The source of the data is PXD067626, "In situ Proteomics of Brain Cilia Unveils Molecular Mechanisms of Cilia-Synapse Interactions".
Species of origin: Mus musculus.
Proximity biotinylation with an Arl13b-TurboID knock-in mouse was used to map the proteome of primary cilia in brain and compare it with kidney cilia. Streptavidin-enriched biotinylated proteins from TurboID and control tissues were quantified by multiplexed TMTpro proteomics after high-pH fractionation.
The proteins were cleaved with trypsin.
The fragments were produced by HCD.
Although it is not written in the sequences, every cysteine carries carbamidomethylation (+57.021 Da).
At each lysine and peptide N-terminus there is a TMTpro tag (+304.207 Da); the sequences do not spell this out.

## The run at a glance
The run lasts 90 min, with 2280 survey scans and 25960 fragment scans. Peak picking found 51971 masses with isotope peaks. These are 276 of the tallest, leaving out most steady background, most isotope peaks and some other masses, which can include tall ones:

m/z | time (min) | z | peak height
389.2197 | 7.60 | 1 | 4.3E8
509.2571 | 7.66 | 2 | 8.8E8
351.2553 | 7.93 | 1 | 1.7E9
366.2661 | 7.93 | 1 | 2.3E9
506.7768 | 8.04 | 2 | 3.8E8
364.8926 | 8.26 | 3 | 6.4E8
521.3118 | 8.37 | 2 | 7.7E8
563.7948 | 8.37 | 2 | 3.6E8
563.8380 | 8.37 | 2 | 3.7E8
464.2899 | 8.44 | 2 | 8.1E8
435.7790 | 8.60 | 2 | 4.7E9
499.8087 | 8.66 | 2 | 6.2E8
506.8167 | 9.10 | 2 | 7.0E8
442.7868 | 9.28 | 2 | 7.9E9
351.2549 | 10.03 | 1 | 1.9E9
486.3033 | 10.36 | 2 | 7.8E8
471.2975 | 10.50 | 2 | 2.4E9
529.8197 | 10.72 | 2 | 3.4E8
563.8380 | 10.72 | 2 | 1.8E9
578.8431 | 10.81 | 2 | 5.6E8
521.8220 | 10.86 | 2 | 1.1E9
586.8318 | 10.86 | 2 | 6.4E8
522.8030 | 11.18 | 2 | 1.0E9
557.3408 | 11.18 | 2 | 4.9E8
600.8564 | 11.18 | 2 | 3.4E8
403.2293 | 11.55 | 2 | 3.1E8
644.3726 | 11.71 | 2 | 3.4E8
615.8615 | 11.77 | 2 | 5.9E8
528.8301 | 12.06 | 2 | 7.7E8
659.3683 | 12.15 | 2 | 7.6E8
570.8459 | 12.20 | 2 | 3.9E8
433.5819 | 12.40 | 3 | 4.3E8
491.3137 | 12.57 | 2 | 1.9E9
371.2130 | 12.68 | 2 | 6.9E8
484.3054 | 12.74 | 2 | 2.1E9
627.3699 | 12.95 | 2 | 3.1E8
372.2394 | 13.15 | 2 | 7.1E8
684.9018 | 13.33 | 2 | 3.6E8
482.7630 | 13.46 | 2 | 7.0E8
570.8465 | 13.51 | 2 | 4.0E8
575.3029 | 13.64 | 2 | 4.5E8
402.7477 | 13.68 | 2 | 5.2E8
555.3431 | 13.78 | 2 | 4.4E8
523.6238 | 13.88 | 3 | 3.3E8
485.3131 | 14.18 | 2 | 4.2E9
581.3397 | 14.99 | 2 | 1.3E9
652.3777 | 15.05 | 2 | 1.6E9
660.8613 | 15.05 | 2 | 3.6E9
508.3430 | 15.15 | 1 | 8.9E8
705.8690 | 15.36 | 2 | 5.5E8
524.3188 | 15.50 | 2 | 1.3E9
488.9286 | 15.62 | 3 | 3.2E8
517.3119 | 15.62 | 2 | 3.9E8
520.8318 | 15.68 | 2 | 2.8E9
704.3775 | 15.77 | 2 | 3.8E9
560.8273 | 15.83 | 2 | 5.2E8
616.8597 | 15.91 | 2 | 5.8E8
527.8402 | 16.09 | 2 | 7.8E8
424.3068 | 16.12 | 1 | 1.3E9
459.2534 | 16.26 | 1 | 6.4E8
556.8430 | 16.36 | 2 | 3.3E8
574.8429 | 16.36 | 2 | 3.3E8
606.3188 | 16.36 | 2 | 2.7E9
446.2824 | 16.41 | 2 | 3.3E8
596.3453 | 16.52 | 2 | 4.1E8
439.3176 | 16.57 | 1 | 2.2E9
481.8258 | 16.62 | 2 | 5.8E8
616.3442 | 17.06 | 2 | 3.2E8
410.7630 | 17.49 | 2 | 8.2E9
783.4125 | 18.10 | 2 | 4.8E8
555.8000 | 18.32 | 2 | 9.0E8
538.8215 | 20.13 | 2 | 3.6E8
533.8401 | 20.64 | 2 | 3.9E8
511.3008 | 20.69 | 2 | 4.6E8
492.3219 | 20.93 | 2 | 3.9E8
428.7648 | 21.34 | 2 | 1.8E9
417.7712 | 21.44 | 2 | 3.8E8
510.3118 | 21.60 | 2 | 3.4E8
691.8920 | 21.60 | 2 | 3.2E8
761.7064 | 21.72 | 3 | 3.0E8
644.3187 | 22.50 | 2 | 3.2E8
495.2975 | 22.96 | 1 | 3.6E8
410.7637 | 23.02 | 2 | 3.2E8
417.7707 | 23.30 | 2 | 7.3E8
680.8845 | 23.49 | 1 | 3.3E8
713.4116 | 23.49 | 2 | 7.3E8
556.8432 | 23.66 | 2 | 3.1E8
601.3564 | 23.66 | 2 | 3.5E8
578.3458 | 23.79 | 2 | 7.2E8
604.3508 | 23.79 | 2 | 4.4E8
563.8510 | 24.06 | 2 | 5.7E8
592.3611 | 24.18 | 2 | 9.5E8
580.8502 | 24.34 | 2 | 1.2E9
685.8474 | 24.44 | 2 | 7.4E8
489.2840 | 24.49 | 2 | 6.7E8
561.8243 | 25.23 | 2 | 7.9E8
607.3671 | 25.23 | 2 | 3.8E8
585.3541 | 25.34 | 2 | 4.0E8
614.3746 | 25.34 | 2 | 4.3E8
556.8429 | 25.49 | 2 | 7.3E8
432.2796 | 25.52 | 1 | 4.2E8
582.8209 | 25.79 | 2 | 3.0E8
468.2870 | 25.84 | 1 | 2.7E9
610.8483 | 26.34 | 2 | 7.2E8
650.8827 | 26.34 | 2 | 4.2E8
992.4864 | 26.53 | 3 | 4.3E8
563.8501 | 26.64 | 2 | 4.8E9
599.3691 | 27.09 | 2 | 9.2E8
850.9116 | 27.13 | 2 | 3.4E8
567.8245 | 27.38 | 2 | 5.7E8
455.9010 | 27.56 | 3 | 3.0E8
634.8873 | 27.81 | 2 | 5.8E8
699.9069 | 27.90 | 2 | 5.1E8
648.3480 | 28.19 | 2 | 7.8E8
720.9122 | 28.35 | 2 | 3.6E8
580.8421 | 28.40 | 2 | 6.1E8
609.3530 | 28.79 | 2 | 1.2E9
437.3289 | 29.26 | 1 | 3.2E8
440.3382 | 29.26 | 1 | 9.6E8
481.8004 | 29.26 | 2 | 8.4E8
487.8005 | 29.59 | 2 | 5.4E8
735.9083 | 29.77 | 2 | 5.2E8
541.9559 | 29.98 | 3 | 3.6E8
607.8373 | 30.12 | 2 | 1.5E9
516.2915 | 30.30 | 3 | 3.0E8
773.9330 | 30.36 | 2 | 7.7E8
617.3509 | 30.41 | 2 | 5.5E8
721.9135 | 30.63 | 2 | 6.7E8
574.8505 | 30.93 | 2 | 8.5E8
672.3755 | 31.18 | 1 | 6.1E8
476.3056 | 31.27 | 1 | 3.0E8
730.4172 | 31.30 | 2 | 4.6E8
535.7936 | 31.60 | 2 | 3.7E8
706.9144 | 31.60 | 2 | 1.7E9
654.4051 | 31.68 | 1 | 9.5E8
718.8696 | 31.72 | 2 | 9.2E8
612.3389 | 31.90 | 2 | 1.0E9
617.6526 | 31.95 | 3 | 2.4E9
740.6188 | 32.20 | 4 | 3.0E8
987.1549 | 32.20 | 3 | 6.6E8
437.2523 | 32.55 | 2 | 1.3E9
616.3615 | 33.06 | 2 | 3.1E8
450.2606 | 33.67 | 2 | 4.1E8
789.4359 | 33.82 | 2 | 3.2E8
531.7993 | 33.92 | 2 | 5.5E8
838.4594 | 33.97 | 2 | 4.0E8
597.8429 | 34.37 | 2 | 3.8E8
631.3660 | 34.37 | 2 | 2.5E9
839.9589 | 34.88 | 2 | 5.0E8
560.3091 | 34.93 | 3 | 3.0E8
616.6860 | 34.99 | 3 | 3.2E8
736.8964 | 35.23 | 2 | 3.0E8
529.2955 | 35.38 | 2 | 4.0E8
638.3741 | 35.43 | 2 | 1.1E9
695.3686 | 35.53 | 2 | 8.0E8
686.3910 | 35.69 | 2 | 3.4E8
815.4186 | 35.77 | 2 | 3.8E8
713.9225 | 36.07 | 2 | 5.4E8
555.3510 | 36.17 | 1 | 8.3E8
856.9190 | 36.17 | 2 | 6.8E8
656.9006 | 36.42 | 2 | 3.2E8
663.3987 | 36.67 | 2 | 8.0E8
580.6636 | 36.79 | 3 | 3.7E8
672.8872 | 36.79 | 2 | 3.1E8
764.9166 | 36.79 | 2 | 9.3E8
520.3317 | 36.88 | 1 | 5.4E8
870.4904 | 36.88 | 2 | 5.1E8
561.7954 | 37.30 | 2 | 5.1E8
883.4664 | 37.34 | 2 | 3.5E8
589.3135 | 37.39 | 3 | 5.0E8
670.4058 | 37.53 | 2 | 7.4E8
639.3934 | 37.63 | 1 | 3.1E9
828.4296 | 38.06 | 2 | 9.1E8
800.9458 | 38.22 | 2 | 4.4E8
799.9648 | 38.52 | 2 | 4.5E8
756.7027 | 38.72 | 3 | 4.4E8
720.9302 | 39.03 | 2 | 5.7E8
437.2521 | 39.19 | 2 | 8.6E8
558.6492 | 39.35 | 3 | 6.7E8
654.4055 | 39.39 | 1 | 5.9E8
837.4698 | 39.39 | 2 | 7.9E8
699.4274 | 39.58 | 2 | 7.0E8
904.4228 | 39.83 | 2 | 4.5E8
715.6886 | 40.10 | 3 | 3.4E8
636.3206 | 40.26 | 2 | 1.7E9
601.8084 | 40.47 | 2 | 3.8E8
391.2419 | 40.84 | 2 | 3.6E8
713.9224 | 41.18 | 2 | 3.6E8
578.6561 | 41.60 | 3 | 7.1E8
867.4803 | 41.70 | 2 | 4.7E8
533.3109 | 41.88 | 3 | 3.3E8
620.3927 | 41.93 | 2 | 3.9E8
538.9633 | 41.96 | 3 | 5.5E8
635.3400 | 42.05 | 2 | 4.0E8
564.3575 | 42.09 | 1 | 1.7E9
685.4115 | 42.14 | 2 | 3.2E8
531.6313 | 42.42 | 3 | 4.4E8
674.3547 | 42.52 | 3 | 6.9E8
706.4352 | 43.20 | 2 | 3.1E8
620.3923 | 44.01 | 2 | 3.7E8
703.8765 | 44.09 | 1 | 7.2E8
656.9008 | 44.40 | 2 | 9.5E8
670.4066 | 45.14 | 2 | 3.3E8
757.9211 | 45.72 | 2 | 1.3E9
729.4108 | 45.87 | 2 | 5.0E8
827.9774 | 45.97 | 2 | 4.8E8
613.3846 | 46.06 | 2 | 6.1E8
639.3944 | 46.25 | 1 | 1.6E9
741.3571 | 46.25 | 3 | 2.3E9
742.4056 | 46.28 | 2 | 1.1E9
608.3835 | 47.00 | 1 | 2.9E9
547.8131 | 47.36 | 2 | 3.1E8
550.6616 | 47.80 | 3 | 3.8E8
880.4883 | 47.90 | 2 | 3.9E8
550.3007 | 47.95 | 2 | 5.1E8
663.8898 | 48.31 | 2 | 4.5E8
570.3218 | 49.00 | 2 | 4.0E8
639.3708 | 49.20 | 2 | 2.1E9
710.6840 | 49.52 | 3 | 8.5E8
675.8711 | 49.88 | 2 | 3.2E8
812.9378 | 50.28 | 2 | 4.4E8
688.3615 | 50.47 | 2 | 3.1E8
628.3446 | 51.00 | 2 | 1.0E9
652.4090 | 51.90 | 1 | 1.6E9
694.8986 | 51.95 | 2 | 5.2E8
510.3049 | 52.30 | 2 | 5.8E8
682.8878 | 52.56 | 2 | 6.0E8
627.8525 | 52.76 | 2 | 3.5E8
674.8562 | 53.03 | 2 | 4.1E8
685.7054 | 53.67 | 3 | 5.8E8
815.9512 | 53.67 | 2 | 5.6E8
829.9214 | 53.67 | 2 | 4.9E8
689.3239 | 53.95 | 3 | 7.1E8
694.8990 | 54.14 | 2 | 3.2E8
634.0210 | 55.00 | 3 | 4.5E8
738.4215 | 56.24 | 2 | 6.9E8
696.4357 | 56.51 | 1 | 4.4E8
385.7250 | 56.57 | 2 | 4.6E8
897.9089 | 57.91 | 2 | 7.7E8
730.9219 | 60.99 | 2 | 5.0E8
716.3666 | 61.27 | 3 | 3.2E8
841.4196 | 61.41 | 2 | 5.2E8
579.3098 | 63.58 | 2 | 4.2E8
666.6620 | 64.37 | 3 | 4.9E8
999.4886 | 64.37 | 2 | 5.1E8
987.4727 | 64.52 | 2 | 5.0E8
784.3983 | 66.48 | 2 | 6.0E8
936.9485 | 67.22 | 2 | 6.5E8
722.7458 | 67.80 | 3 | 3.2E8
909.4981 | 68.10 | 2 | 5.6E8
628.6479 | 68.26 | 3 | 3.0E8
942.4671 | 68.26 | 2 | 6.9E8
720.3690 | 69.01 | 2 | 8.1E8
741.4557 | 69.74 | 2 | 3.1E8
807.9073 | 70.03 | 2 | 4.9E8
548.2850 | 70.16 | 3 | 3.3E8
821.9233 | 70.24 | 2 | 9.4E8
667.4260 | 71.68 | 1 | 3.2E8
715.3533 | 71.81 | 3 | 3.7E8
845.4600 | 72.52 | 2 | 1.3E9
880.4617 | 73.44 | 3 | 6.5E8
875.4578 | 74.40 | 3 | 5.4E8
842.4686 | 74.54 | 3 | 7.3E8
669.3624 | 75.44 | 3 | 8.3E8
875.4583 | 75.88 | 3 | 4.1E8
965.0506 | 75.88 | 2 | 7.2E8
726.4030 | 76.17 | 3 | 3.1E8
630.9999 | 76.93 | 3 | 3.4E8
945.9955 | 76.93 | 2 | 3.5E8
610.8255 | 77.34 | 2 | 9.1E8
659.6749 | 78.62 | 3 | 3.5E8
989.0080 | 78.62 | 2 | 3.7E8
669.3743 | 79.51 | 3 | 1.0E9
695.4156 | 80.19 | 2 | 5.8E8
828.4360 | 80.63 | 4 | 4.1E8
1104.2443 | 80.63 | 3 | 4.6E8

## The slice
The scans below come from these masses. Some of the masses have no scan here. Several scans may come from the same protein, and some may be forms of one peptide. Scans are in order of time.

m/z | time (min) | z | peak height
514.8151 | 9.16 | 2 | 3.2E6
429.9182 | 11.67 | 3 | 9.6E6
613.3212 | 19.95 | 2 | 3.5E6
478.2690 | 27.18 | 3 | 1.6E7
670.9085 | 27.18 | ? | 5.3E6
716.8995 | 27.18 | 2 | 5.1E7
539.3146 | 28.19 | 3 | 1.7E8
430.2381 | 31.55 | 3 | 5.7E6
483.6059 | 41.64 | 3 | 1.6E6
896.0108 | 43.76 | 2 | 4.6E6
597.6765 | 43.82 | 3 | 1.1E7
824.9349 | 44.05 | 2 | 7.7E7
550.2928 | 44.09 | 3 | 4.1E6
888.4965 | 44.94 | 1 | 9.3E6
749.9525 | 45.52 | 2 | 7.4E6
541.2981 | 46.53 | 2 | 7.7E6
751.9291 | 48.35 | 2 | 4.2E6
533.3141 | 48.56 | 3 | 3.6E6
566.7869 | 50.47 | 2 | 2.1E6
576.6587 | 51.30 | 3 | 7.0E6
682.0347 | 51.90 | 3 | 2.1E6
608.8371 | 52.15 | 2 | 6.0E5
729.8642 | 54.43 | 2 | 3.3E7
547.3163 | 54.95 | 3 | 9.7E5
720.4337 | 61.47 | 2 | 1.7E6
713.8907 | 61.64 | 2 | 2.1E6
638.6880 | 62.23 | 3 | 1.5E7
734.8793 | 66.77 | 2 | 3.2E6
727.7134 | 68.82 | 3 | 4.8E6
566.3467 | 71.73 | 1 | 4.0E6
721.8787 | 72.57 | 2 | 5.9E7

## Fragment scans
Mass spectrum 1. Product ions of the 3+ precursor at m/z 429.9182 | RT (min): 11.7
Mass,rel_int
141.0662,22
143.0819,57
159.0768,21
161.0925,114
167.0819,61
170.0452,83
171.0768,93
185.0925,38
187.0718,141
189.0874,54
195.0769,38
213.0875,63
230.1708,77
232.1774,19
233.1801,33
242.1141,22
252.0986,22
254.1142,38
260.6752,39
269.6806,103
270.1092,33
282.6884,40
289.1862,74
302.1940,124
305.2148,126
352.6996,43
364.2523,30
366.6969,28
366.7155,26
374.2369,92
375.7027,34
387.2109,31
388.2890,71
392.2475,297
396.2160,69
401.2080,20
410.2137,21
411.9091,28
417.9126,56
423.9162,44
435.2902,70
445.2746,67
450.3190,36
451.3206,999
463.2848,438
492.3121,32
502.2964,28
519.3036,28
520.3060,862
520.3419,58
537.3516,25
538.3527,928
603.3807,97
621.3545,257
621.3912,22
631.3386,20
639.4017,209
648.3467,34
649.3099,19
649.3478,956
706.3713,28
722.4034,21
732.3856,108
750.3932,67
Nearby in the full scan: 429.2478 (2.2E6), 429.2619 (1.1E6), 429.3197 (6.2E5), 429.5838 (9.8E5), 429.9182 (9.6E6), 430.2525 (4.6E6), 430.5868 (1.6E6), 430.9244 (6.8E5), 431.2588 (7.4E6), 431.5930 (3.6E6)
Best hit: unassigned

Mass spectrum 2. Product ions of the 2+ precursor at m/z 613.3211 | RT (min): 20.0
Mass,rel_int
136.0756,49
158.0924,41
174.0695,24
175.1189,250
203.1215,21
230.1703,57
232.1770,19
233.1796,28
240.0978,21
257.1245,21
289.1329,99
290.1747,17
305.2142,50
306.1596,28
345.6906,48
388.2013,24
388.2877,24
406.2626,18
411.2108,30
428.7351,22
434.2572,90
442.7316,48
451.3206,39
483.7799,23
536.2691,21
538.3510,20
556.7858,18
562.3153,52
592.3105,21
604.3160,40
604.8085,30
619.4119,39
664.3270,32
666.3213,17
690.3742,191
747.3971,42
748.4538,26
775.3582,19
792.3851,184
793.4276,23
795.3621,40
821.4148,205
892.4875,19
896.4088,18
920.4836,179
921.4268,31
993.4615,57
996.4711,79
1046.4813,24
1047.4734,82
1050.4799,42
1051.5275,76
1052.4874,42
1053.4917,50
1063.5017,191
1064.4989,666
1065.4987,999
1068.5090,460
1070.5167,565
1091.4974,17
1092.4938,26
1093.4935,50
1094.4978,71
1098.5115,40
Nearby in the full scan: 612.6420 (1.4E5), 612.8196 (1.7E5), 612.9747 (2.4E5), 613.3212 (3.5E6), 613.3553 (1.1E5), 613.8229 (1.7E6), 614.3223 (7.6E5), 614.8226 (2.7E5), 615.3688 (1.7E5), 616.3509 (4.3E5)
Best hit: EQQMVMR
Certainty: almost certain
Protein: Protein transport protein Sec61 subunit alpha isoform 1 (Sec61a1, P61620) (or a close relative)
Peaks accounted for:
158.09,y1-NH3
175.12,y1
289.13,y2-NH3
305.21,tag ion
306.16,y2
388.20,y3-NH3
406.26,a1
434.26,b1
536.27,y4
562.32,b2
604.32,precursor-H2O++
604.81,precursor-NH3++
664.33,y5
690.37,b3
775.36,y6-NH3
792.39,y6
821.41,b4
892.49,a5
920.48,b5
1051.53,b6

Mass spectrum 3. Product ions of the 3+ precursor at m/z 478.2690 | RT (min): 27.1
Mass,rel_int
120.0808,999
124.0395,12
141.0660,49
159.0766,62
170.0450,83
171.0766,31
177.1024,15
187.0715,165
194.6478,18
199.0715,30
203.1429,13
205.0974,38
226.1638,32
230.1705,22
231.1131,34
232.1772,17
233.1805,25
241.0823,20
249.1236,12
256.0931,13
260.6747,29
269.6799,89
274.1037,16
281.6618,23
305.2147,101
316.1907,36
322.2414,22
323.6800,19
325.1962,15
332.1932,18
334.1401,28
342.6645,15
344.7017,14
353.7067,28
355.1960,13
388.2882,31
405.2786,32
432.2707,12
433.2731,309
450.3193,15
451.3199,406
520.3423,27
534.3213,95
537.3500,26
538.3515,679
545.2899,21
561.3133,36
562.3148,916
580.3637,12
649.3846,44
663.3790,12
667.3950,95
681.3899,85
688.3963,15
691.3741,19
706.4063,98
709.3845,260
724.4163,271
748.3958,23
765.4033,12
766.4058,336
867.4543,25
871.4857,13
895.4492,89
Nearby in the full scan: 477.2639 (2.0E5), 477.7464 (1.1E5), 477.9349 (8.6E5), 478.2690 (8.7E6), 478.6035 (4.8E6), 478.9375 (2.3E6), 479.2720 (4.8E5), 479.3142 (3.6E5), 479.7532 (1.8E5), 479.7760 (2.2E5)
Best hit: QEFGESK
Certainty: almost certain
Protein: Methylmalonyl-CoA mutase, mitochondrial (Mmut, P16332)
Peaks accounted for:
120.08,F immonium
159.08,internal GE-CO
177.10,internal FG-CO
187.07,internal GE
205.10,internal FG
226.16,y1++
256.09,internal GES-H2O
260.67,y2-H2O++
269.68,y2++
274.10,internal GES
305.21,tag ion
325.20,y3-H2O++
334.14,internal EFG
353.71,y4-H2O++
405.28,a1
433.27,b1
451.32,y1
520.34,y2-H2O
534.32,a2
538.35,y2
545.29,b2-NH3
562.31,b2
649.38,y3-H2O
667.40,y3
681.39,a3
691.37,b3-H2O
706.41,y4-H2O
709.38,b3
724.42,y4
748.40,b4-H2O
766.41,b4
867.45,a5
871.49,y5
895.45,b5

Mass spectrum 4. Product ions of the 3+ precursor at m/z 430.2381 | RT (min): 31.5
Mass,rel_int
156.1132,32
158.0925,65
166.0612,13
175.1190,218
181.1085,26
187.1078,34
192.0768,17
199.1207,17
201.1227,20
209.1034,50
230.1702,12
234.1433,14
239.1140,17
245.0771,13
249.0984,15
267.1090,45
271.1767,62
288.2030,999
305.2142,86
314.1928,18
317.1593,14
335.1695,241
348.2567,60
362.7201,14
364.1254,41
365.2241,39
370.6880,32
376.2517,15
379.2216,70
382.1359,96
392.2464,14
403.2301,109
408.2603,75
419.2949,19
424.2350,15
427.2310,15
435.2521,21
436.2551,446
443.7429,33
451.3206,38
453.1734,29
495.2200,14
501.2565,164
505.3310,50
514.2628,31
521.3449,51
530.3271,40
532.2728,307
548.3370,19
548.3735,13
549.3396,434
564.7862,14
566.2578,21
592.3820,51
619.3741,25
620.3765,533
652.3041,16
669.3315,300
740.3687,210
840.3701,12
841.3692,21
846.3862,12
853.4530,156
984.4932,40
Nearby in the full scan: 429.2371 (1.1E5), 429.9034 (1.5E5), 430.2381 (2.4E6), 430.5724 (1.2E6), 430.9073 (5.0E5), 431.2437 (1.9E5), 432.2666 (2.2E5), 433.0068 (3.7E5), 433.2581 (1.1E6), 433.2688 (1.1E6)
Best hit: MLAHEDLR
Certainty: almost certain
Protein: ADP-ribosylation factor-like protein 5A (Arl5a, Q80ZU0) (or a close relative)
Peaks accounted for:
158.09,y1-NH3
175.12,y1
181.11,internal AH-CO
209.10,internal AH
239.11,internal HE-CO
245.08,internal ED
249.10,internal HE-H2O
267.11,internal HE
271.18,y2-NH3
288.20,y2
305.21,tag ion
335.17,y5++
364.13,internal HED-H2O
370.69,y6++
379.22,b4++
382.14,internal HED
403.23,y3
408.26,a1
424.24,precursor-H2O+++
427.23,y7++
436.26,b1
443.74,b5++
453.17,internal AHED
495.22,internal HEDL
501.26,b6++
514.26,y4-H2O
521.34,a2
532.27,y4
549.34,b2
592.38,a3
620.38,b3
652.30,y5-NH3
669.33,y5
740.37,y6
853.45,y7

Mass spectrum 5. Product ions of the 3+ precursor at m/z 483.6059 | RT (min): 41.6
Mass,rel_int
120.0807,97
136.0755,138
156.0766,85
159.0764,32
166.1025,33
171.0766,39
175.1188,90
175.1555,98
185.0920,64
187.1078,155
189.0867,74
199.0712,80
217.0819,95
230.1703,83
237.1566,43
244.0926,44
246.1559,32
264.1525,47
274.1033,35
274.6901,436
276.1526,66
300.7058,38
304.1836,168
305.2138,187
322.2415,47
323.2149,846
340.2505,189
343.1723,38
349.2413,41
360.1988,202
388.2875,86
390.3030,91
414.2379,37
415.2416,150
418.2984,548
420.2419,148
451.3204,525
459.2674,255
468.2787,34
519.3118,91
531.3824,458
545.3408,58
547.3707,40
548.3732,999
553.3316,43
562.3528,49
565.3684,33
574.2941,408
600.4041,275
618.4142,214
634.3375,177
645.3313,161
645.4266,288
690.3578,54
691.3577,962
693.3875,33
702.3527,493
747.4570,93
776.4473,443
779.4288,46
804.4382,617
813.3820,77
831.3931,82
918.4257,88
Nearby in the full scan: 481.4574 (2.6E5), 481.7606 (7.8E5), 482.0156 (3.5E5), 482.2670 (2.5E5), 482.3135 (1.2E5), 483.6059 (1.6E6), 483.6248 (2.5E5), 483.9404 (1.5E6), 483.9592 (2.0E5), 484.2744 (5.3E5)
Best hit: LLSEGADVNAR
Certainty: almost certain
Protein: Mitochondrial disaggregase (Clpb, Q60649)
Peaks accounted for:
175.12,y1
244.09,internal GAD
246.16,y2
274.10,internal SEG
305.21,tag ion
343.17,y3-NH3
360.20,y3
390.30,a1
418.30,b1
459.27,y4
531.38,b2
574.29,y5
600.40,b3-H2O
618.41,b3
645.33,y6
702.35,y7
747.46,b4
813.38,y8-H2O
831.39,y8
918.43,y9

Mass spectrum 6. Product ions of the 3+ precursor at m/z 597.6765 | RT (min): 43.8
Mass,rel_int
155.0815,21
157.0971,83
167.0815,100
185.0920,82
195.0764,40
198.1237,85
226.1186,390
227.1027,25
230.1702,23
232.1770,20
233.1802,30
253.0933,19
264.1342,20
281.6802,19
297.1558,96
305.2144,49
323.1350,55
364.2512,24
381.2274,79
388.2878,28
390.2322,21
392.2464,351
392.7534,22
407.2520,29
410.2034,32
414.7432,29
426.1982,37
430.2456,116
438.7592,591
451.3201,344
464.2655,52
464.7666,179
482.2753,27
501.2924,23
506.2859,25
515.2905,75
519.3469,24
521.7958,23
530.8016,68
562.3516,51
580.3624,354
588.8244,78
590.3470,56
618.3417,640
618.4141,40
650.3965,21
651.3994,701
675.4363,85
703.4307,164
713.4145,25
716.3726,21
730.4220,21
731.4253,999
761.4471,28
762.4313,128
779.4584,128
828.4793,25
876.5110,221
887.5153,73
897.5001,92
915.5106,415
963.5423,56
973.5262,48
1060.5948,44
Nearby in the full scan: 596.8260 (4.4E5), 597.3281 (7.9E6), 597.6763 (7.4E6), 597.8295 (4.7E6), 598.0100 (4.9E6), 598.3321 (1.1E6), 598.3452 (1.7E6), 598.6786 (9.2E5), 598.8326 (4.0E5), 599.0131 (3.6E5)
Best hit: SPELPSPQAEK
Certainty: almost certain
Protein: Mitochondrial disaggregase (Clpb, Q60649)
Peaks accounted for:
157.10,internal PS-CO
167.08,internal PS-H2O
185.09,internal PS
198.12,internal PQ-CO
226.12,internal PQ
227.10,internal PE
281.68,y2-H2O++
297.16,internal PQA
305.21,tag ion
364.25,a1
381.23,y4-H2O++
390.23,y4++
392.25,b1
410.20,internal PSPQ
426.20,internal PQAE
430.25,y5-NH3++
438.76,y5++
451.32,y1
482.28,y6++
521.80,y7-H2O++
530.80,y7++
562.35,y2-H2O
580.36,y2
590.35,a3
618.34,b3
651.40,y3
703.43,a4
713.41,b4-H2O
731.43,b4
761.45,y4-H2O
762.43,y4-NH3
779.46,y4
828.48,b5
876.51,y5
887.52,a6
897.50,b6-H2O
915.51,b6
963.54,y6
1060.59,y7

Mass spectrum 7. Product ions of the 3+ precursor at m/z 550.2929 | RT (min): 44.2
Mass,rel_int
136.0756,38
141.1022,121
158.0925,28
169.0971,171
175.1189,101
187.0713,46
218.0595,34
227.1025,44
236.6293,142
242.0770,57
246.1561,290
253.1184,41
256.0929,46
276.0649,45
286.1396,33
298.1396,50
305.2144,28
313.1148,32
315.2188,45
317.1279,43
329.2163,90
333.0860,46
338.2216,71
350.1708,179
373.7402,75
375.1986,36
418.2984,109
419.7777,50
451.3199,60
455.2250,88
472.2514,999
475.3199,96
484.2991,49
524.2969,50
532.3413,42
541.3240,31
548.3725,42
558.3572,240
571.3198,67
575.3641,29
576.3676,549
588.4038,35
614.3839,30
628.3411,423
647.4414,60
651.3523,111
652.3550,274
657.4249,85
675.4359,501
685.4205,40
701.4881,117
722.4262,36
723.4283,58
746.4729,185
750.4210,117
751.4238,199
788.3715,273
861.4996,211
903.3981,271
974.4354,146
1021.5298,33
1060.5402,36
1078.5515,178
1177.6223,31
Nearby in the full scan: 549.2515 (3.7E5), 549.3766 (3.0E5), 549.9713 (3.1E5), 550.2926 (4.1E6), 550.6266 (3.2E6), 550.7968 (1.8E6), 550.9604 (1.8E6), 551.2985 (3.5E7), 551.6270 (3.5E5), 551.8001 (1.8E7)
Best hit: LGTVADCGVPEAR
Certainty: almost certain
Protein: Succinate-semialdehyde dehydrogenase, mitochondrial (Aldh5a1, Q8BWF0)
Peaks accounted for:
158.09,y1-NH3
175.12,y1
187.07,internal AD
218.06,internal CG
227.10,internal PE
236.63,y4++
246.16,y2
276.06,internal DC
286.14,internal VAD
298.14,internal PEA
305.21,tag ion
317.13,internal CGV
333.09,internal DCG
375.20,y3
418.30,b1
455.23,y4-NH3
472.25,y4
475.32,b2
548.37,a3
558.36,b3-H2O
571.32,y5
576.37,b3
628.34,y6
647.44,a4
657.42,b4-H2O
675.44,b4
746.47,b5
788.37,y7
861.50,b6
903.40,y8
974.44,y9
1021.53,b7
1060.54,b8-H2O
1078.55,b8
1177.62,b9

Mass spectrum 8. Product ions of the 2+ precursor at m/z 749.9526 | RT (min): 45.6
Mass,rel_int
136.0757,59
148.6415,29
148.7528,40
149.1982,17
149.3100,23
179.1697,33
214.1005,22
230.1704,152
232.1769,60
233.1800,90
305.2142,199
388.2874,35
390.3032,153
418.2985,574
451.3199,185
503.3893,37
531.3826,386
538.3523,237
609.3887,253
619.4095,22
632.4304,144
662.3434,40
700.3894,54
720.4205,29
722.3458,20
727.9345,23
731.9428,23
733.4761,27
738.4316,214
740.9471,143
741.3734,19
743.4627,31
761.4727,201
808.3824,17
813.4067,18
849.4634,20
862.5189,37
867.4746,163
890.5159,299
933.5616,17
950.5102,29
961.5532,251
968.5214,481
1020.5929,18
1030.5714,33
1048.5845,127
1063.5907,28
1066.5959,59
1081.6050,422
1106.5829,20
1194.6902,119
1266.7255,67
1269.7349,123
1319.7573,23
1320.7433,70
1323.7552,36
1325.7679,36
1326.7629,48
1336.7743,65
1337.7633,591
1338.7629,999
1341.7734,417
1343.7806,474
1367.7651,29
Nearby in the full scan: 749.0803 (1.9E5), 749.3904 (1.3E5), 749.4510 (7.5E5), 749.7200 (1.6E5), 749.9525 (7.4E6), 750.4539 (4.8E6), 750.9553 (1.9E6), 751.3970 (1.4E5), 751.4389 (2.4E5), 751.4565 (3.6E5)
Best hit: LITEEASK
Certainty: almost certain
Protein: Isocitrate dehydrogenase [NAD] subunit alpha, mitochondrial (Idh3a, Q9D6R2)
Peaks accounted for:
305.21,tag ion
390.30,a1
418.30,b1
451.32,y1
503.39,a2
531.38,b2
538.35,y2
609.39,y3
632.43,b3
720.42,y4-H2O
733.48,a4
738.43,y4
740.95,precursor-H2O++
743.46,b4-H2O
761.47,b4
849.46,y5-H2O
862.52,a5
867.47,y5
890.52,b5
933.56,a6
950.51,y6-H2O
961.55,b6
968.52,y6
1020.59,a7
1030.57,b7-H2O
1048.58,b7
1063.59,y7-H2O
1081.61,y7

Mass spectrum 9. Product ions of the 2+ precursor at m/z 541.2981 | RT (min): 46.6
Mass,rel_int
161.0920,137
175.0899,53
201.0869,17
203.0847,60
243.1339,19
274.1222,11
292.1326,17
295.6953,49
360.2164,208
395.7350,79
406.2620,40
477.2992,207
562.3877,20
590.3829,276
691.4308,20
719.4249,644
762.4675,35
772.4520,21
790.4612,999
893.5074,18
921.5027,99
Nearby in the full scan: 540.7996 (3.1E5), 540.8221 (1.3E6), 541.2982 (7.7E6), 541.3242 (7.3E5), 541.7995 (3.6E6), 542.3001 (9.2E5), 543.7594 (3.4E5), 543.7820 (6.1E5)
Best hit: TAIEAMAA
Certainty: almost certain
Protein: Methylmalonyl-CoA mutase, mitochondrial (Mmut, P16332)
Peaks accounted for:
161.09,y2
175.09,internal AM-CO
201.09,internal EA
203.08,internal AM
243.13,internal IE
274.12,y3-H2O
292.13,y3
406.26,b1
477.30,b2
562.39,a3
590.38,b3
691.43,a4
719.42,b4
762.47,a5
772.45,b5-H2O
790.46,b5
893.51,a6
921.50,b6

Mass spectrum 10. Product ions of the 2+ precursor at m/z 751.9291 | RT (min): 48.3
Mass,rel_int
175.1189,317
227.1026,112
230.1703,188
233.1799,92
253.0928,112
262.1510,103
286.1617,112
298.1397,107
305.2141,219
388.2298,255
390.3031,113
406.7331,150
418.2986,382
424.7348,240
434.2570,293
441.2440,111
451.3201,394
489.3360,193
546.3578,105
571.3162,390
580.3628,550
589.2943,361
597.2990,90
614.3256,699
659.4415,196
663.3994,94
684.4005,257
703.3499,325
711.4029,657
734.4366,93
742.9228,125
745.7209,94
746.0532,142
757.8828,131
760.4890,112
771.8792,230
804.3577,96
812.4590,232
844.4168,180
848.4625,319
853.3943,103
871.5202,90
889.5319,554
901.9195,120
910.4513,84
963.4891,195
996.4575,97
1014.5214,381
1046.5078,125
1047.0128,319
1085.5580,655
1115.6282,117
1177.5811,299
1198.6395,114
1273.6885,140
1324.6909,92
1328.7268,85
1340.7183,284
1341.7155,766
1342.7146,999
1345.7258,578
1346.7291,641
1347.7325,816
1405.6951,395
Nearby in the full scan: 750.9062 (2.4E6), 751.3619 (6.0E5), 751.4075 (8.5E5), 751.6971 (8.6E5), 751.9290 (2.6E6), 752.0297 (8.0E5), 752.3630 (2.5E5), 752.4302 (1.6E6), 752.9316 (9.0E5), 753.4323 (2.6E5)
Best hit: LAGLTEPEAAAR
Certainty: almost certain
Protein: Voltage-gated potassium channel KCNC3 (Kcnc3, Q63959)
Peaks accounted for:
175.12,y1
298.14,internal PEA
305.21,tag ion
388.23,y4
390.30,a1
418.30,b1
489.34,b2
546.36,b3
597.30,y6-NH3
614.33,y6
659.44,b4
742.92,precursor-H2O++
760.49,b5
844.42,y8
871.52,b6-H2O
889.53,b6
1014.52,y10
1085.56,y11
1115.63,b8
1328.73,b11

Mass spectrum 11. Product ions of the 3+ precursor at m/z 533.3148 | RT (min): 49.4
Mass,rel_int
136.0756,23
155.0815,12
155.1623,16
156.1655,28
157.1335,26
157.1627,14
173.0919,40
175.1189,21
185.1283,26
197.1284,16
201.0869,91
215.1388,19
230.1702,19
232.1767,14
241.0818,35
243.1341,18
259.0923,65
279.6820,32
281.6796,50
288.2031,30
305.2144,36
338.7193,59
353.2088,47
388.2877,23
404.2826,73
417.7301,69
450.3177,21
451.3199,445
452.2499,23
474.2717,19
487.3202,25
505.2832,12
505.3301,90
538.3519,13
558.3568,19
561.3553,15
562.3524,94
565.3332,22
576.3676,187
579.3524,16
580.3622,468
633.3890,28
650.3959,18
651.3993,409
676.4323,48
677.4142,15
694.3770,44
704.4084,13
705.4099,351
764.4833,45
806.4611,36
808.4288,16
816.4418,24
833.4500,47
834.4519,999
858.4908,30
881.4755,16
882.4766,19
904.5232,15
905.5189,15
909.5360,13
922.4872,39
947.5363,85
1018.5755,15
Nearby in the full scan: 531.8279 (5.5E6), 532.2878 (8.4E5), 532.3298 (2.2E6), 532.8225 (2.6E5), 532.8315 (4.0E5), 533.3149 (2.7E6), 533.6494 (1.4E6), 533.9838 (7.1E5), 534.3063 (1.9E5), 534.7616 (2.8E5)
Best hit: VTAEELAEK
Certainty: almost certain
Protein: DGAT1/2-independent enzyme synthesizing storage lipids (Tmem68, Q9D850)
Peaks accounted for:
155.08,internal TA-H2O
157.13,internal LA-CO
173.09,internal TA
185.13,internal LA
201.09,internal AE
215.14,internal EL-CO
241.08,internal EE-H2O
243.13,internal EL
259.09,internal EE
281.68,y2-H2O++
305.21,tag ion
404.28,b1
451.32,y1
487.32,b2-H2O
505.33,b2
558.36,b3-H2O
562.35,y2-H2O
576.37,b3
580.36,y2
633.39,y3-H2O
651.40,y3
677.41,a4
705.41,b4
764.48,y4
806.46,a5
816.44,b5-H2O
834.45,b5
947.54,b6
1018.58,b7

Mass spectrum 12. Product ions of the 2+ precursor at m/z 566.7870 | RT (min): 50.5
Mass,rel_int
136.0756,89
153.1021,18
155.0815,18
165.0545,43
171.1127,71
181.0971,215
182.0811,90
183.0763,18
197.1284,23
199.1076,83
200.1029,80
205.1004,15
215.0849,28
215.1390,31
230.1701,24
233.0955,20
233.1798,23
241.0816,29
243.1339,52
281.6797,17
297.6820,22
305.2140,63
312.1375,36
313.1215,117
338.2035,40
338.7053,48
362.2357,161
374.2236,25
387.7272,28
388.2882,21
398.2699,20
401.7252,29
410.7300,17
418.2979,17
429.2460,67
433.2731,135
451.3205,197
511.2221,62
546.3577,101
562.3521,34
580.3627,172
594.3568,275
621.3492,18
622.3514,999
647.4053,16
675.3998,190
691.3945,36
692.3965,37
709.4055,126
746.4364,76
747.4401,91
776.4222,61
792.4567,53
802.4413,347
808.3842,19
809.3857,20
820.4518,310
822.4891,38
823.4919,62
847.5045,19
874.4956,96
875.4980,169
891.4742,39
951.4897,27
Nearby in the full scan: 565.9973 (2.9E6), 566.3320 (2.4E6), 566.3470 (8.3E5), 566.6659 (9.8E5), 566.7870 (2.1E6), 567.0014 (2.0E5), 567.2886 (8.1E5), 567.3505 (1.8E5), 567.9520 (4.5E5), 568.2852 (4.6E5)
Best hit: GPYPTMY
Certainty: more likely than not
Protein: Methylmalonyl-CoA mutase, mitochondrial (Mmut, P16332), if the peptide is right
Peaks accounted for:
136.08,Y immonium
171.11,internal PT-CO
181.10,internal PT-H2O
182.08,y1
199.11,internal PT
205.10,internal TM-CO
215.08,internal TM-H2O
233.10,internal TM
305.21,tag ion
313.12,y2
362.24,b1
511.22,y4
594.36,a3
622.35,b3
792.46,a5
802.44,b5-H2O
820.45,b5
951.49,b6

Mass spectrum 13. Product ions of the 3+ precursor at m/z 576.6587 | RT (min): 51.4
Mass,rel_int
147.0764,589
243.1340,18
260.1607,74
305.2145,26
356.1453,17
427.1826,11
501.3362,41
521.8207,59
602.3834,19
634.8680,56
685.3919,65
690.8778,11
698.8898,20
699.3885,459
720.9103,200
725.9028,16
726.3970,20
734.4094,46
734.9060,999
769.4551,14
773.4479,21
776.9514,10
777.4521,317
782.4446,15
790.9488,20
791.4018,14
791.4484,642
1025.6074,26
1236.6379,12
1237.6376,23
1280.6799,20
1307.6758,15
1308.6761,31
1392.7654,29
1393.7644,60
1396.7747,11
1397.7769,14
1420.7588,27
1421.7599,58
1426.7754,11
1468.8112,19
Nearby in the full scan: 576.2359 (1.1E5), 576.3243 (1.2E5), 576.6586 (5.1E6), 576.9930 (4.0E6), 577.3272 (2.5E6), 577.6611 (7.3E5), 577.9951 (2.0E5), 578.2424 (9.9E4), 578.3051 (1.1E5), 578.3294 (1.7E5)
Best hit: no reliable match

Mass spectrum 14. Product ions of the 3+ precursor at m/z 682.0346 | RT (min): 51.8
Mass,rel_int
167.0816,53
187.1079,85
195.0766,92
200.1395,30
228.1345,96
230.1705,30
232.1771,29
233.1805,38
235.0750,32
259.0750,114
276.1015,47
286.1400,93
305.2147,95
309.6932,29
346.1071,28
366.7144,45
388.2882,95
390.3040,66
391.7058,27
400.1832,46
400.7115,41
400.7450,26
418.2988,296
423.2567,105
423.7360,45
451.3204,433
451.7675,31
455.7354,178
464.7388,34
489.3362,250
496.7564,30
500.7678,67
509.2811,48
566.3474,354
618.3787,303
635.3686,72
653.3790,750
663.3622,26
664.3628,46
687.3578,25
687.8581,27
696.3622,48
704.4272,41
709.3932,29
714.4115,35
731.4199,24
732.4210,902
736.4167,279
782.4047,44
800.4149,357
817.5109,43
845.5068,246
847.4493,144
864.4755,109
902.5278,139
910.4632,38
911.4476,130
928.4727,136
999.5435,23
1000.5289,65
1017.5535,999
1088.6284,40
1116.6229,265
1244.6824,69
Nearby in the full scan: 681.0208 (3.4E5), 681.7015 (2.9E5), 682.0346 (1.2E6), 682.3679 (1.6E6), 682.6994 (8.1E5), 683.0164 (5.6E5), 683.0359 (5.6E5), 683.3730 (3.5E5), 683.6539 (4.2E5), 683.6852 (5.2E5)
Best hit: IAENLGDVQM[+15.9949]SDK
Certainty: almost certain
Protein: Mitochondrial disaggregase (Clpb, Q60649)
Peaks accounted for:
200.14,internal NL-CO
228.13,internal NL
235.08,internal M[+15.9949]S
276.10,internal QM[+15.9949]
286.14,internal LGD
305.21,tag ion
390.30,a1
391.71,y4-H2O++
400.18,internal NLGD
400.71,y4++
418.30,b1
451.32,y1
455.74,y5-H2O++
464.74,y5++
489.34,b2
566.35,y2
618.38,b3
635.37,y3-H2O
653.38,y3
704.43,a4
714.41,b4-H2O
732.42,b4
736.42,y4-CH4SO
782.40,y4-H2O
800.41,y4
817.51,a5
845.51,b5
864.48,y5-CH4SO
902.53,b6
910.46,y5-H2O
911.45,y5-NH3
928.47,y5
999.54,b7-H2O
1000.53,b7-NH3
1017.55,b7
1088.63,a8
1116.62,b8
1244.68,b9

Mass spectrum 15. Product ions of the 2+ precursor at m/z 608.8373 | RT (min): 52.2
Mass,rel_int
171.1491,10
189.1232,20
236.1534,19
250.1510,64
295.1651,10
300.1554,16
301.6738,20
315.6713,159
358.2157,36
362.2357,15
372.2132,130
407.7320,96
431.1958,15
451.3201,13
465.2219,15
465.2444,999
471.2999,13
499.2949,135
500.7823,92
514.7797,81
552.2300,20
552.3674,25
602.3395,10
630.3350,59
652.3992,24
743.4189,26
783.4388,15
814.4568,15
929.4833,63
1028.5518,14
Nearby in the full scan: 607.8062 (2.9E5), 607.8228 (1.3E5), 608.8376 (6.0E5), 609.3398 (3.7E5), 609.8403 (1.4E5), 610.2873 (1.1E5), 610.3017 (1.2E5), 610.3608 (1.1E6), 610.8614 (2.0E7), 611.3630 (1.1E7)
Best hit: GHMLADVVA
Certainty: almost certain
Protein: NADH dehydrogenase [ubiquinone] iron-sulfur protein 2, mitochondrial (Ndufs2, Q91WD5)
Peaks accounted for:
189.12,y2
300.16,internal LAD
362.24,b1
372.21,b4++
407.73,b5++
431.20,internal MLAD
465.24,b6++
471.30,a2
499.29,b2
514.78,b7++
602.34,a3
630.34,b3
743.42,b4
814.46,b5
929.48,b6
1028.55,b7

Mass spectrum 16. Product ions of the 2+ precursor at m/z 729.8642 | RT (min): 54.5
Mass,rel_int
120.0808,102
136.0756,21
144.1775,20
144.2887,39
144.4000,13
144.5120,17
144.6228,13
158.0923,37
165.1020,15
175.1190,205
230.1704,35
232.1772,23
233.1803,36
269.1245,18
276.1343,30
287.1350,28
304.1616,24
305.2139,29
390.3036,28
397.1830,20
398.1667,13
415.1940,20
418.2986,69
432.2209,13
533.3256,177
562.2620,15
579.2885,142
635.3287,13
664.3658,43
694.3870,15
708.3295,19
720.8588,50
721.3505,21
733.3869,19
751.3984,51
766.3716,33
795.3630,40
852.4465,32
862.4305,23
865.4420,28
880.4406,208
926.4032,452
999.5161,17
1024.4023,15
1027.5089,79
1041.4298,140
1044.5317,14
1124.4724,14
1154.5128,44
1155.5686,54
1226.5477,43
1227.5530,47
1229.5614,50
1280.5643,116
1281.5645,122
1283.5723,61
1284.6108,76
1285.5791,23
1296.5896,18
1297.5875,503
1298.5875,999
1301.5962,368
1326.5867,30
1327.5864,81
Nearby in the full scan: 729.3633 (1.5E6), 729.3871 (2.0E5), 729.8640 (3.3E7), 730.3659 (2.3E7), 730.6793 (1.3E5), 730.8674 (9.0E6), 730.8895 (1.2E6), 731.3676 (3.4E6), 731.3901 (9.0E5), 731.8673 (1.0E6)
Best hit: LDMSEFQER
Certainty: almost certain
Protein: Mitochondrial disaggregase (Clpb, Q60649)
Peaks accounted for:
120.08,F immonium
158.09,y1-NH3
175.12,y1
276.13,internal FQ
287.14,y2-NH3
304.16,y2
305.21,tag ion
390.30,a1
415.19,y3-NH3
418.30,b1
432.22,y3
533.33,b2
562.26,y4-NH3
579.29,y4
664.37,b3
708.33,y5
720.86,precursor-H2O++
721.35,precursor-NH3++
733.39,b4-H2O
751.40,b4
795.36,y6
852.45,a5
862.43,b5-H2O
880.44,b5
926.40,y7
999.52,a6
1024.40,y8-NH3
1027.51,b6
1041.43,y8
1155.57,b7
1284.61,b8

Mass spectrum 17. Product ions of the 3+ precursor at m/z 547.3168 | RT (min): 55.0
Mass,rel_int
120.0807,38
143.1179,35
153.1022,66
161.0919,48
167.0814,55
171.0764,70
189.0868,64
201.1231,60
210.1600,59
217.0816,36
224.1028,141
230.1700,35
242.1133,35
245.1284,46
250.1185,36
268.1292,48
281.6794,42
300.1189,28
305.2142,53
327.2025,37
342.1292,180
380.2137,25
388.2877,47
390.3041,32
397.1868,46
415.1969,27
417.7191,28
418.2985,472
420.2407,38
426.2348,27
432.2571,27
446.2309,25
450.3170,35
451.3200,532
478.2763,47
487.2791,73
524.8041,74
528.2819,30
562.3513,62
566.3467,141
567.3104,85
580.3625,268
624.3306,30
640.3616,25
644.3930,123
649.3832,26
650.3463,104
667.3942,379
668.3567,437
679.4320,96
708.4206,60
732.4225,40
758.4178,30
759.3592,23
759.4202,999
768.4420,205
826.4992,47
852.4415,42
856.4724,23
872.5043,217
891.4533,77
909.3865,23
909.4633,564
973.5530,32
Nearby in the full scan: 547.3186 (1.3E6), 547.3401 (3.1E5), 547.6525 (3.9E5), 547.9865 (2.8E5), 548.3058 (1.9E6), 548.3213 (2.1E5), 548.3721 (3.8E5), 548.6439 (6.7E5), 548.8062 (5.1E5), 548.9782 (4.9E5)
Best hit: LPEDITSEK
Certainty: almost certain
Protein: TBC1 domain family member 12 (Tbc1d12, Q6A039)
Peaks accounted for:
161.09,internal TS-CO
171.08,internal TS-H2O
189.09,internal TS
217.08,internal SE
281.68,y2-H2O++
305.21,tag ion
342.13,internal PED
390.30,a1
418.30,b1
432.26,y5-H2O++
451.32,y1
562.35,y2-H2O
580.36,y2
644.39,b3
649.38,y3-H2O
667.39,y3
759.42,b4
768.44,y4
872.50,b5
973.55,b6

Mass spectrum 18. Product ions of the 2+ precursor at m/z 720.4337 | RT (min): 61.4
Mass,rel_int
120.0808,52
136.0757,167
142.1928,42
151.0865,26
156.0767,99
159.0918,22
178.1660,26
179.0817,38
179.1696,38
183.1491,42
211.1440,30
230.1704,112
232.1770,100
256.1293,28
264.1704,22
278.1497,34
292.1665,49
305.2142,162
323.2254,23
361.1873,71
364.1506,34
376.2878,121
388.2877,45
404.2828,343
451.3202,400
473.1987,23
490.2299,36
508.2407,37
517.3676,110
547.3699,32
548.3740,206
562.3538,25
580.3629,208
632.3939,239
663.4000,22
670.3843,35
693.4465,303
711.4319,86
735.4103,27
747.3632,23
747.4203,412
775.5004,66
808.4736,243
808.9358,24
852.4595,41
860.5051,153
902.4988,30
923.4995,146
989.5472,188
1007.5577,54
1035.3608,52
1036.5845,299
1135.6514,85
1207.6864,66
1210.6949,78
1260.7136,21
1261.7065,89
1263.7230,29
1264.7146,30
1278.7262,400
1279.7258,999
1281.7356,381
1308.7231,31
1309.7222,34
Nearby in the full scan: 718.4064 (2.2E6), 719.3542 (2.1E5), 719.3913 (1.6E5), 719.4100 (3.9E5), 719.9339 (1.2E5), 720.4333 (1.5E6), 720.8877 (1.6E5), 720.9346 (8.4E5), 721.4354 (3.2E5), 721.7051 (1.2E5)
Best hit: VLDDIEK
Certainty: almost certain
Protein: Methylmalonyl-CoA mutase, mitochondrial (Mmut, P16332)
Peaks accounted for:
305.21,tag ion
376.29,a1
404.28,b1
451.32,y1
517.37,b2
562.35,y2-H2O
580.36,y2
632.39,b3
693.45,y3
711.43,precursor-H2O++
747.42,b4
808.47,y4
860.51,b5
923.50,y5
989.55,b6
1036.58,y6

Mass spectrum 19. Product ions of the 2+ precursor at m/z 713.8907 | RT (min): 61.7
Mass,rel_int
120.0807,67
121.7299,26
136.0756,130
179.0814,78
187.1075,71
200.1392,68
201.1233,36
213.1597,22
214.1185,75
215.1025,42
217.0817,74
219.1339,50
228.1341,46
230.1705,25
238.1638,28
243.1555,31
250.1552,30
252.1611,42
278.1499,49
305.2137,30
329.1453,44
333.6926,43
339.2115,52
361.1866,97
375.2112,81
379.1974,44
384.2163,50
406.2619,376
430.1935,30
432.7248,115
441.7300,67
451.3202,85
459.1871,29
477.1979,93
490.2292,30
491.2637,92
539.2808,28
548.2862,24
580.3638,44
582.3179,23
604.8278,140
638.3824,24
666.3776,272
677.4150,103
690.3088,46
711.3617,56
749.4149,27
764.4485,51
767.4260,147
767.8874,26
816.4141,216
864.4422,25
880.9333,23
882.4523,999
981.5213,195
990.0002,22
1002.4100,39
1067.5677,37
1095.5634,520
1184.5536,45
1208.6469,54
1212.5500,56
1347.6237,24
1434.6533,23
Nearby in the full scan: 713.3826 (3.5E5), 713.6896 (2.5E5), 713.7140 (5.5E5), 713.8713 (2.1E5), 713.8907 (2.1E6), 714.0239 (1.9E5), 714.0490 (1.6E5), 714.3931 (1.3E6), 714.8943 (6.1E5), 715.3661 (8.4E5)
Best hit: TPYTDVNIVT
Certainty: almost certain
Protein: Isocitrate dehydrogenase [NAD] subunit alpha, mitochondrial (Idh3a, Q9D6R2)
Peaks accounted for:
136.08,Y immonium
187.11,internal DV-CO
200.14,internal NI-CO
201.12,y2-H2O
213.16,internal IV
214.12,internal VN
215.10,internal DV
217.08,internal TD
219.13,y2
228.13,internal NI
305.21,tag ion
329.15,internal DVN
406.26,b1
430.19,internal TDVN
477.20,internal PYTD
638.38,a3
666.38,b3
690.31,internal PYTDVN
749.41,b4-H2O
767.43,b4
864.44,b5-H2O
882.45,b5
981.52,b6
1067.57,a7
1095.56,b7
1208.65,b8

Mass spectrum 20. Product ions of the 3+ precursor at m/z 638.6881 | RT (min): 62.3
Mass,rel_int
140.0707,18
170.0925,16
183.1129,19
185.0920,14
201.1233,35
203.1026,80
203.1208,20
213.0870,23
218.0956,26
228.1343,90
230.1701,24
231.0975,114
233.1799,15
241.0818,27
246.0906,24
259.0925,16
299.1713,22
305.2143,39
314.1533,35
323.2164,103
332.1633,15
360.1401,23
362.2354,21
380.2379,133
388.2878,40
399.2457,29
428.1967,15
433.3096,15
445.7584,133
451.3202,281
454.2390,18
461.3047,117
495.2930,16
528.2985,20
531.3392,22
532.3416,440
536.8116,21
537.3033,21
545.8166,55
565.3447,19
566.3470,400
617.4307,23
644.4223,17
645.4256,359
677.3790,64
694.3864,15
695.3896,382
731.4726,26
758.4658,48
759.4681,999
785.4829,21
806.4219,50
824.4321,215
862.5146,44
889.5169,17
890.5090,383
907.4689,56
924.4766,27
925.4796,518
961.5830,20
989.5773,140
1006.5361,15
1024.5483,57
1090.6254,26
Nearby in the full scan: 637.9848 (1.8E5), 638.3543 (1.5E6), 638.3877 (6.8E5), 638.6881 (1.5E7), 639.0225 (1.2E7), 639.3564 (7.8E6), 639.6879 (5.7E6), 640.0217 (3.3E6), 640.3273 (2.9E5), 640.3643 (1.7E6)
Best hit: GVAINMVTEEDK
Certainty: almost certain
Protein: Eukaryotic initiation factor 4A-I (Eif4a1, P60843)
Peaks accounted for:
183.11,internal VT-H2O
201.12,internal VT
203.10,internal TE-CO
213.09,internal TE-H2O
218.10,internal NM-CO
228.13,internal IN
231.10,internal TE
241.08,internal EE-H2O
246.09,internal NM
259.09,internal EE
299.17,internal AIN
305.21,tag ion
314.15,internal MVT-H2O
332.16,internal MVT
360.14,internal TEE
362.24,b1
433.31,a2
451.32,y1
454.24,y5-H2O++
461.30,b2
532.34,b3
566.35,y2
617.43,a4
645.43,b4
677.38,y3-H2O
695.39,y3
731.47,a5
759.47,b5
806.42,y4-H2O
824.43,y4
862.51,a6
890.51,b6
907.47,y5-H2O
925.48,y5
961.58,a7
989.58,b7
1006.54,y6-H2O
1024.55,y6
1090.63,b8

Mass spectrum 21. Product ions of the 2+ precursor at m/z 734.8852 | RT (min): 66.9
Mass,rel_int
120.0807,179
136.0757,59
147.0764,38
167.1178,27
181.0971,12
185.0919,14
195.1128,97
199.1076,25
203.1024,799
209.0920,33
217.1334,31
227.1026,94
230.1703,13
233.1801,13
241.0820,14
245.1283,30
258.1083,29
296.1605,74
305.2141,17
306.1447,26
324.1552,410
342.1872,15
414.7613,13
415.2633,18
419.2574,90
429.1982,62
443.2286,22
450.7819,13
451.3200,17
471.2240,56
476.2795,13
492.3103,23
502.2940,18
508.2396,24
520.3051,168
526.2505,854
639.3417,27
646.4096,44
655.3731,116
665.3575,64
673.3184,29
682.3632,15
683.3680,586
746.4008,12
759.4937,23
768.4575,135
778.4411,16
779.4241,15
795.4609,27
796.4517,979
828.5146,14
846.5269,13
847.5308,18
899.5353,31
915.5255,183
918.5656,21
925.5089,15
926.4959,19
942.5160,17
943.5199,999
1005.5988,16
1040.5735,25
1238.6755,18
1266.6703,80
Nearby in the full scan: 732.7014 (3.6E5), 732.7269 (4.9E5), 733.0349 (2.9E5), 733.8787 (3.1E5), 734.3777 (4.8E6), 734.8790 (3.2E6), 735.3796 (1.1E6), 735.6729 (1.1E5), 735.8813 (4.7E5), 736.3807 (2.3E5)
Best hit: NTYIFPPEPS
Certainty: almost certain
Protein: Methylmalonyl-CoA mutase, mitochondrial (Mmut, P16332)
Peaks accounted for:
120.08,F immonium
136.08,Y immonium
167.12,internal PP-CO
185.09,y2-H2O
195.11,internal PP
199.11,internal PE-CO
203.10,y2
209.09,internal PE-H2O
217.13,internal FP-CO
227.10,internal PE
245.13,internal FP
305.21,tag ion
306.14,internal PPE-H2O
324.16,internal PPE
419.26,b1
429.20,y4
471.22,internal FPPE
492.31,a2
502.29,b2-H2O
508.24,y5-H2O
520.31,b2
526.25,y5
655.37,a3
665.36,b3-H2O
673.32,y6
683.37,b3
768.46,a4
778.44,b4-H2O
779.42,b4-NH3
796.45,b4
915.53,a5
925.51,b5-H2O
926.50,b5-NH3
943.52,b5
1040.57,b6
1238.68,a8
1266.67,b8

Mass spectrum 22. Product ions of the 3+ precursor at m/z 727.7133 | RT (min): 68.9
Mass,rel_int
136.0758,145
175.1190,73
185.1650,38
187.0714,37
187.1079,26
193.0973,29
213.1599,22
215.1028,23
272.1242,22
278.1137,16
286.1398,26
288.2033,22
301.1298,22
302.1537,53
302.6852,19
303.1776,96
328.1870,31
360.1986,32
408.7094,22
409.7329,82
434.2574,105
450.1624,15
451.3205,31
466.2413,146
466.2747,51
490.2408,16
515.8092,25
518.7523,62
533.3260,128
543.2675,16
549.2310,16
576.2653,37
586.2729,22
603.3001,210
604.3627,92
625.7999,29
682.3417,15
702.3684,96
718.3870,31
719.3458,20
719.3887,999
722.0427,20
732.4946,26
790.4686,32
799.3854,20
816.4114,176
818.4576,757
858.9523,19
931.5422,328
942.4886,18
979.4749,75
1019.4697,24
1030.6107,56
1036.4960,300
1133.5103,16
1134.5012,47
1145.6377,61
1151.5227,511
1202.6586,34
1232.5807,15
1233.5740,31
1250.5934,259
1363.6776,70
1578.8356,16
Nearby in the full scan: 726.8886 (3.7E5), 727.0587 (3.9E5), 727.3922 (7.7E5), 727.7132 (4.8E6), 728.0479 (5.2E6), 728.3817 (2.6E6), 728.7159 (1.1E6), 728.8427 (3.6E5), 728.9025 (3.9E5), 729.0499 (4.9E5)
Best hit: EVADVLVDGYNVHYGAR
Certainty: almost certain
Protein: Mitochondrial disaggregase (Clpb, Q60649)
Peaks accounted for:
136.08,Y immonium
175.12,y1
185.17,internal VL-CO
187.07,internal AD
187.11,internal DV-CO
213.16,internal VL
215.10,internal DV
272.12,internal VDG
278.11,internal YN
286.14,internal VAD
301.13,internal HY
302.15,y5++
303.18,y3
328.19,internal DVL
408.71,y7++
434.26,b1
450.16,internal DGYN
466.24,y4
490.24,y8++
518.75,y9++
533.33,b2
576.27,y10++
586.27,y5-NH3
603.30,y5
604.36,b3
625.80,y11++
682.34,y12++
702.37,y6
719.39,b4
722.04,precursor-NH3+++
790.47,a5
799.39,y7-NH3
816.41,y7
818.46,b5
931.54,b6
979.47,y8
1019.47,y9-NH3
1030.61,b7
1036.50,y9
1133.51,y10-H2O
1134.50,y10-NH3
1145.64,b8
1151.52,y10
1202.66,b9
1232.58,y11-H2O
1233.57,y11-NH3
1250.59,y11
1363.68,y12
1578.84,b12

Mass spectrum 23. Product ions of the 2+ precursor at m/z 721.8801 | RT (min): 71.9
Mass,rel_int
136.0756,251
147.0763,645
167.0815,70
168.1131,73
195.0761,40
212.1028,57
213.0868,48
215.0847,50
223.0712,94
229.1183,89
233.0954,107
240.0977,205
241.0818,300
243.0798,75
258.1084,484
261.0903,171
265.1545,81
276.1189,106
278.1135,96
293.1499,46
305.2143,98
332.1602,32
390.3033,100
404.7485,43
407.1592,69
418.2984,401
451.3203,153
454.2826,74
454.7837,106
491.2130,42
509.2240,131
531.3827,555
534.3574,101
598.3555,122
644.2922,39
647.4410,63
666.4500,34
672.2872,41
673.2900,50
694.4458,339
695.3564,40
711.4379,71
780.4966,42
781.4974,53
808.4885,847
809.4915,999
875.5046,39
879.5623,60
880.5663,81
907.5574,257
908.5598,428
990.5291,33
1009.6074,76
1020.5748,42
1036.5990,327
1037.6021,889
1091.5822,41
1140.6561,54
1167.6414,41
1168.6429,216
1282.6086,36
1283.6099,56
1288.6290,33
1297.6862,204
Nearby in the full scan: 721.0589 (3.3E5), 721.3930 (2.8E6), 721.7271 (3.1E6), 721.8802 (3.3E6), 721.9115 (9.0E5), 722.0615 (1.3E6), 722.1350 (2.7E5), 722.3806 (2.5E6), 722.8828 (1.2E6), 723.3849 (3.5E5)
Best hit: LLYNVEMEQ
Certainty: almost certain
Protein: Brefeldin A-inhibited guanine nucleotide-exchange protein 2 (Arfgef2, A2A5R2)
Peaks accounted for:
136.08,Y immonium
147.08,y1
229.12,internal VE
233.10,internal EM-CO
243.08,internal EM-H2O
258.11,y2-H2O
261.09,internal EM
276.12,y2
278.11,internal YN
305.21,tag ion
390.30,a1
407.16,y3
418.30,b1
531.38,b2
666.45,a3
694.45,b3
780.50,a4
808.49,b4
879.56,a5
907.56,b5
1036.60,b6
1167.64,b7

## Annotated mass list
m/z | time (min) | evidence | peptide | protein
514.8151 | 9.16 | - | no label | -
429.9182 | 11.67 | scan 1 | no label | -
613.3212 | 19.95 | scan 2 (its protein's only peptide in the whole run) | EQQMVMR | Sec61a1 (or a close relative) (rests on one peptide)
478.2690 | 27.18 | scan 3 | QEFGESK | Mmut
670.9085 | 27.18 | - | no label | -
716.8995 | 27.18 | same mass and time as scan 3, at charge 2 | QEFGESK | Mmut
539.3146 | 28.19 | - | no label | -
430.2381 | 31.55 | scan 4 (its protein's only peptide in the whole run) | MLAHEDLR | Arl5a (or a close relative) (rests on one peptide)
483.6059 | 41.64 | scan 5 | LLSEGADVNAR | Clpb
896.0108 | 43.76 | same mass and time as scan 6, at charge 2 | SPELPSPQAEK | Clpb
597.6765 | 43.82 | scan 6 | SPELPSPQAEK | Clpb
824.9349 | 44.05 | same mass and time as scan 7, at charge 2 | LGTVADCGVPEAR | Aldh5a1
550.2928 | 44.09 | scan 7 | LGTVADCGVPEAR | Aldh5a1
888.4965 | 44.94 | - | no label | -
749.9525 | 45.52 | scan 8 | LITEEASK | Idh3a
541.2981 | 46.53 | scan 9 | TAIEAMAA | Mmut
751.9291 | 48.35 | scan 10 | LAGLTEPEAAAR | Kcnc3
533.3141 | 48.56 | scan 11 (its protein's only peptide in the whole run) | VTAEELAEK | Tmem68 (rests on one peptide)
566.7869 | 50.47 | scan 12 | GPYPTMY (uncertain) | Mmut, if the peptide is right
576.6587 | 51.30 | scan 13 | no label | -
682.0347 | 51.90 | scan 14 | IAENLGDVQM[+15.9949]SDK | Clpb
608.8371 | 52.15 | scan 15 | GHMLADVVA | Ndufs2
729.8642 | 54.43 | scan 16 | LDMSEFQER | Clpb
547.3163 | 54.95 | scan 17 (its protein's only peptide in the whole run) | LPEDITSEK | Tbc1d12 (rests on one peptide)
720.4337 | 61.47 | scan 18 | VLDDIEK | Mmut
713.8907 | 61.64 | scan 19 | TPYTDVNIVT | Idh3a
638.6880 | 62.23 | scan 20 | GVAINMVTEEDK | Eif4a1
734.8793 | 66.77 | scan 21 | NTYIFPPEPS | Mmut
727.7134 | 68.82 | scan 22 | EVADVLVDGYNVHYGAR | Clpb
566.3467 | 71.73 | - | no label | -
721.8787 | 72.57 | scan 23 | LLYNVEMEQ | Arfgef2

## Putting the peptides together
- Scans 3, 9, 18 and 21: 4 peptides of Methylmalonyl-CoA mutase, mitochondrial (Mmut, P16332). These scans cover residues 227-236, 368-375, 587-593 and 733-739 of its 748 residues. Scan 12 may belong here too.
- Scans 5, 6, 14, 16 and 22: 5 peptides of Mitochondrial disaggregase (Clpb, Q60649). These scans cover residues 153-163, 379-387, 491-503, 574-590 and 633-643 of its 677 residues.
- Scans 8 and 19: 2 peptides of Isocitrate dehydrogenase [NAD] subunit alpha, mitochondrial (Idh3a, Q9D6R2). These scans cover residues 135-144 and 170-177 of its 366 residues.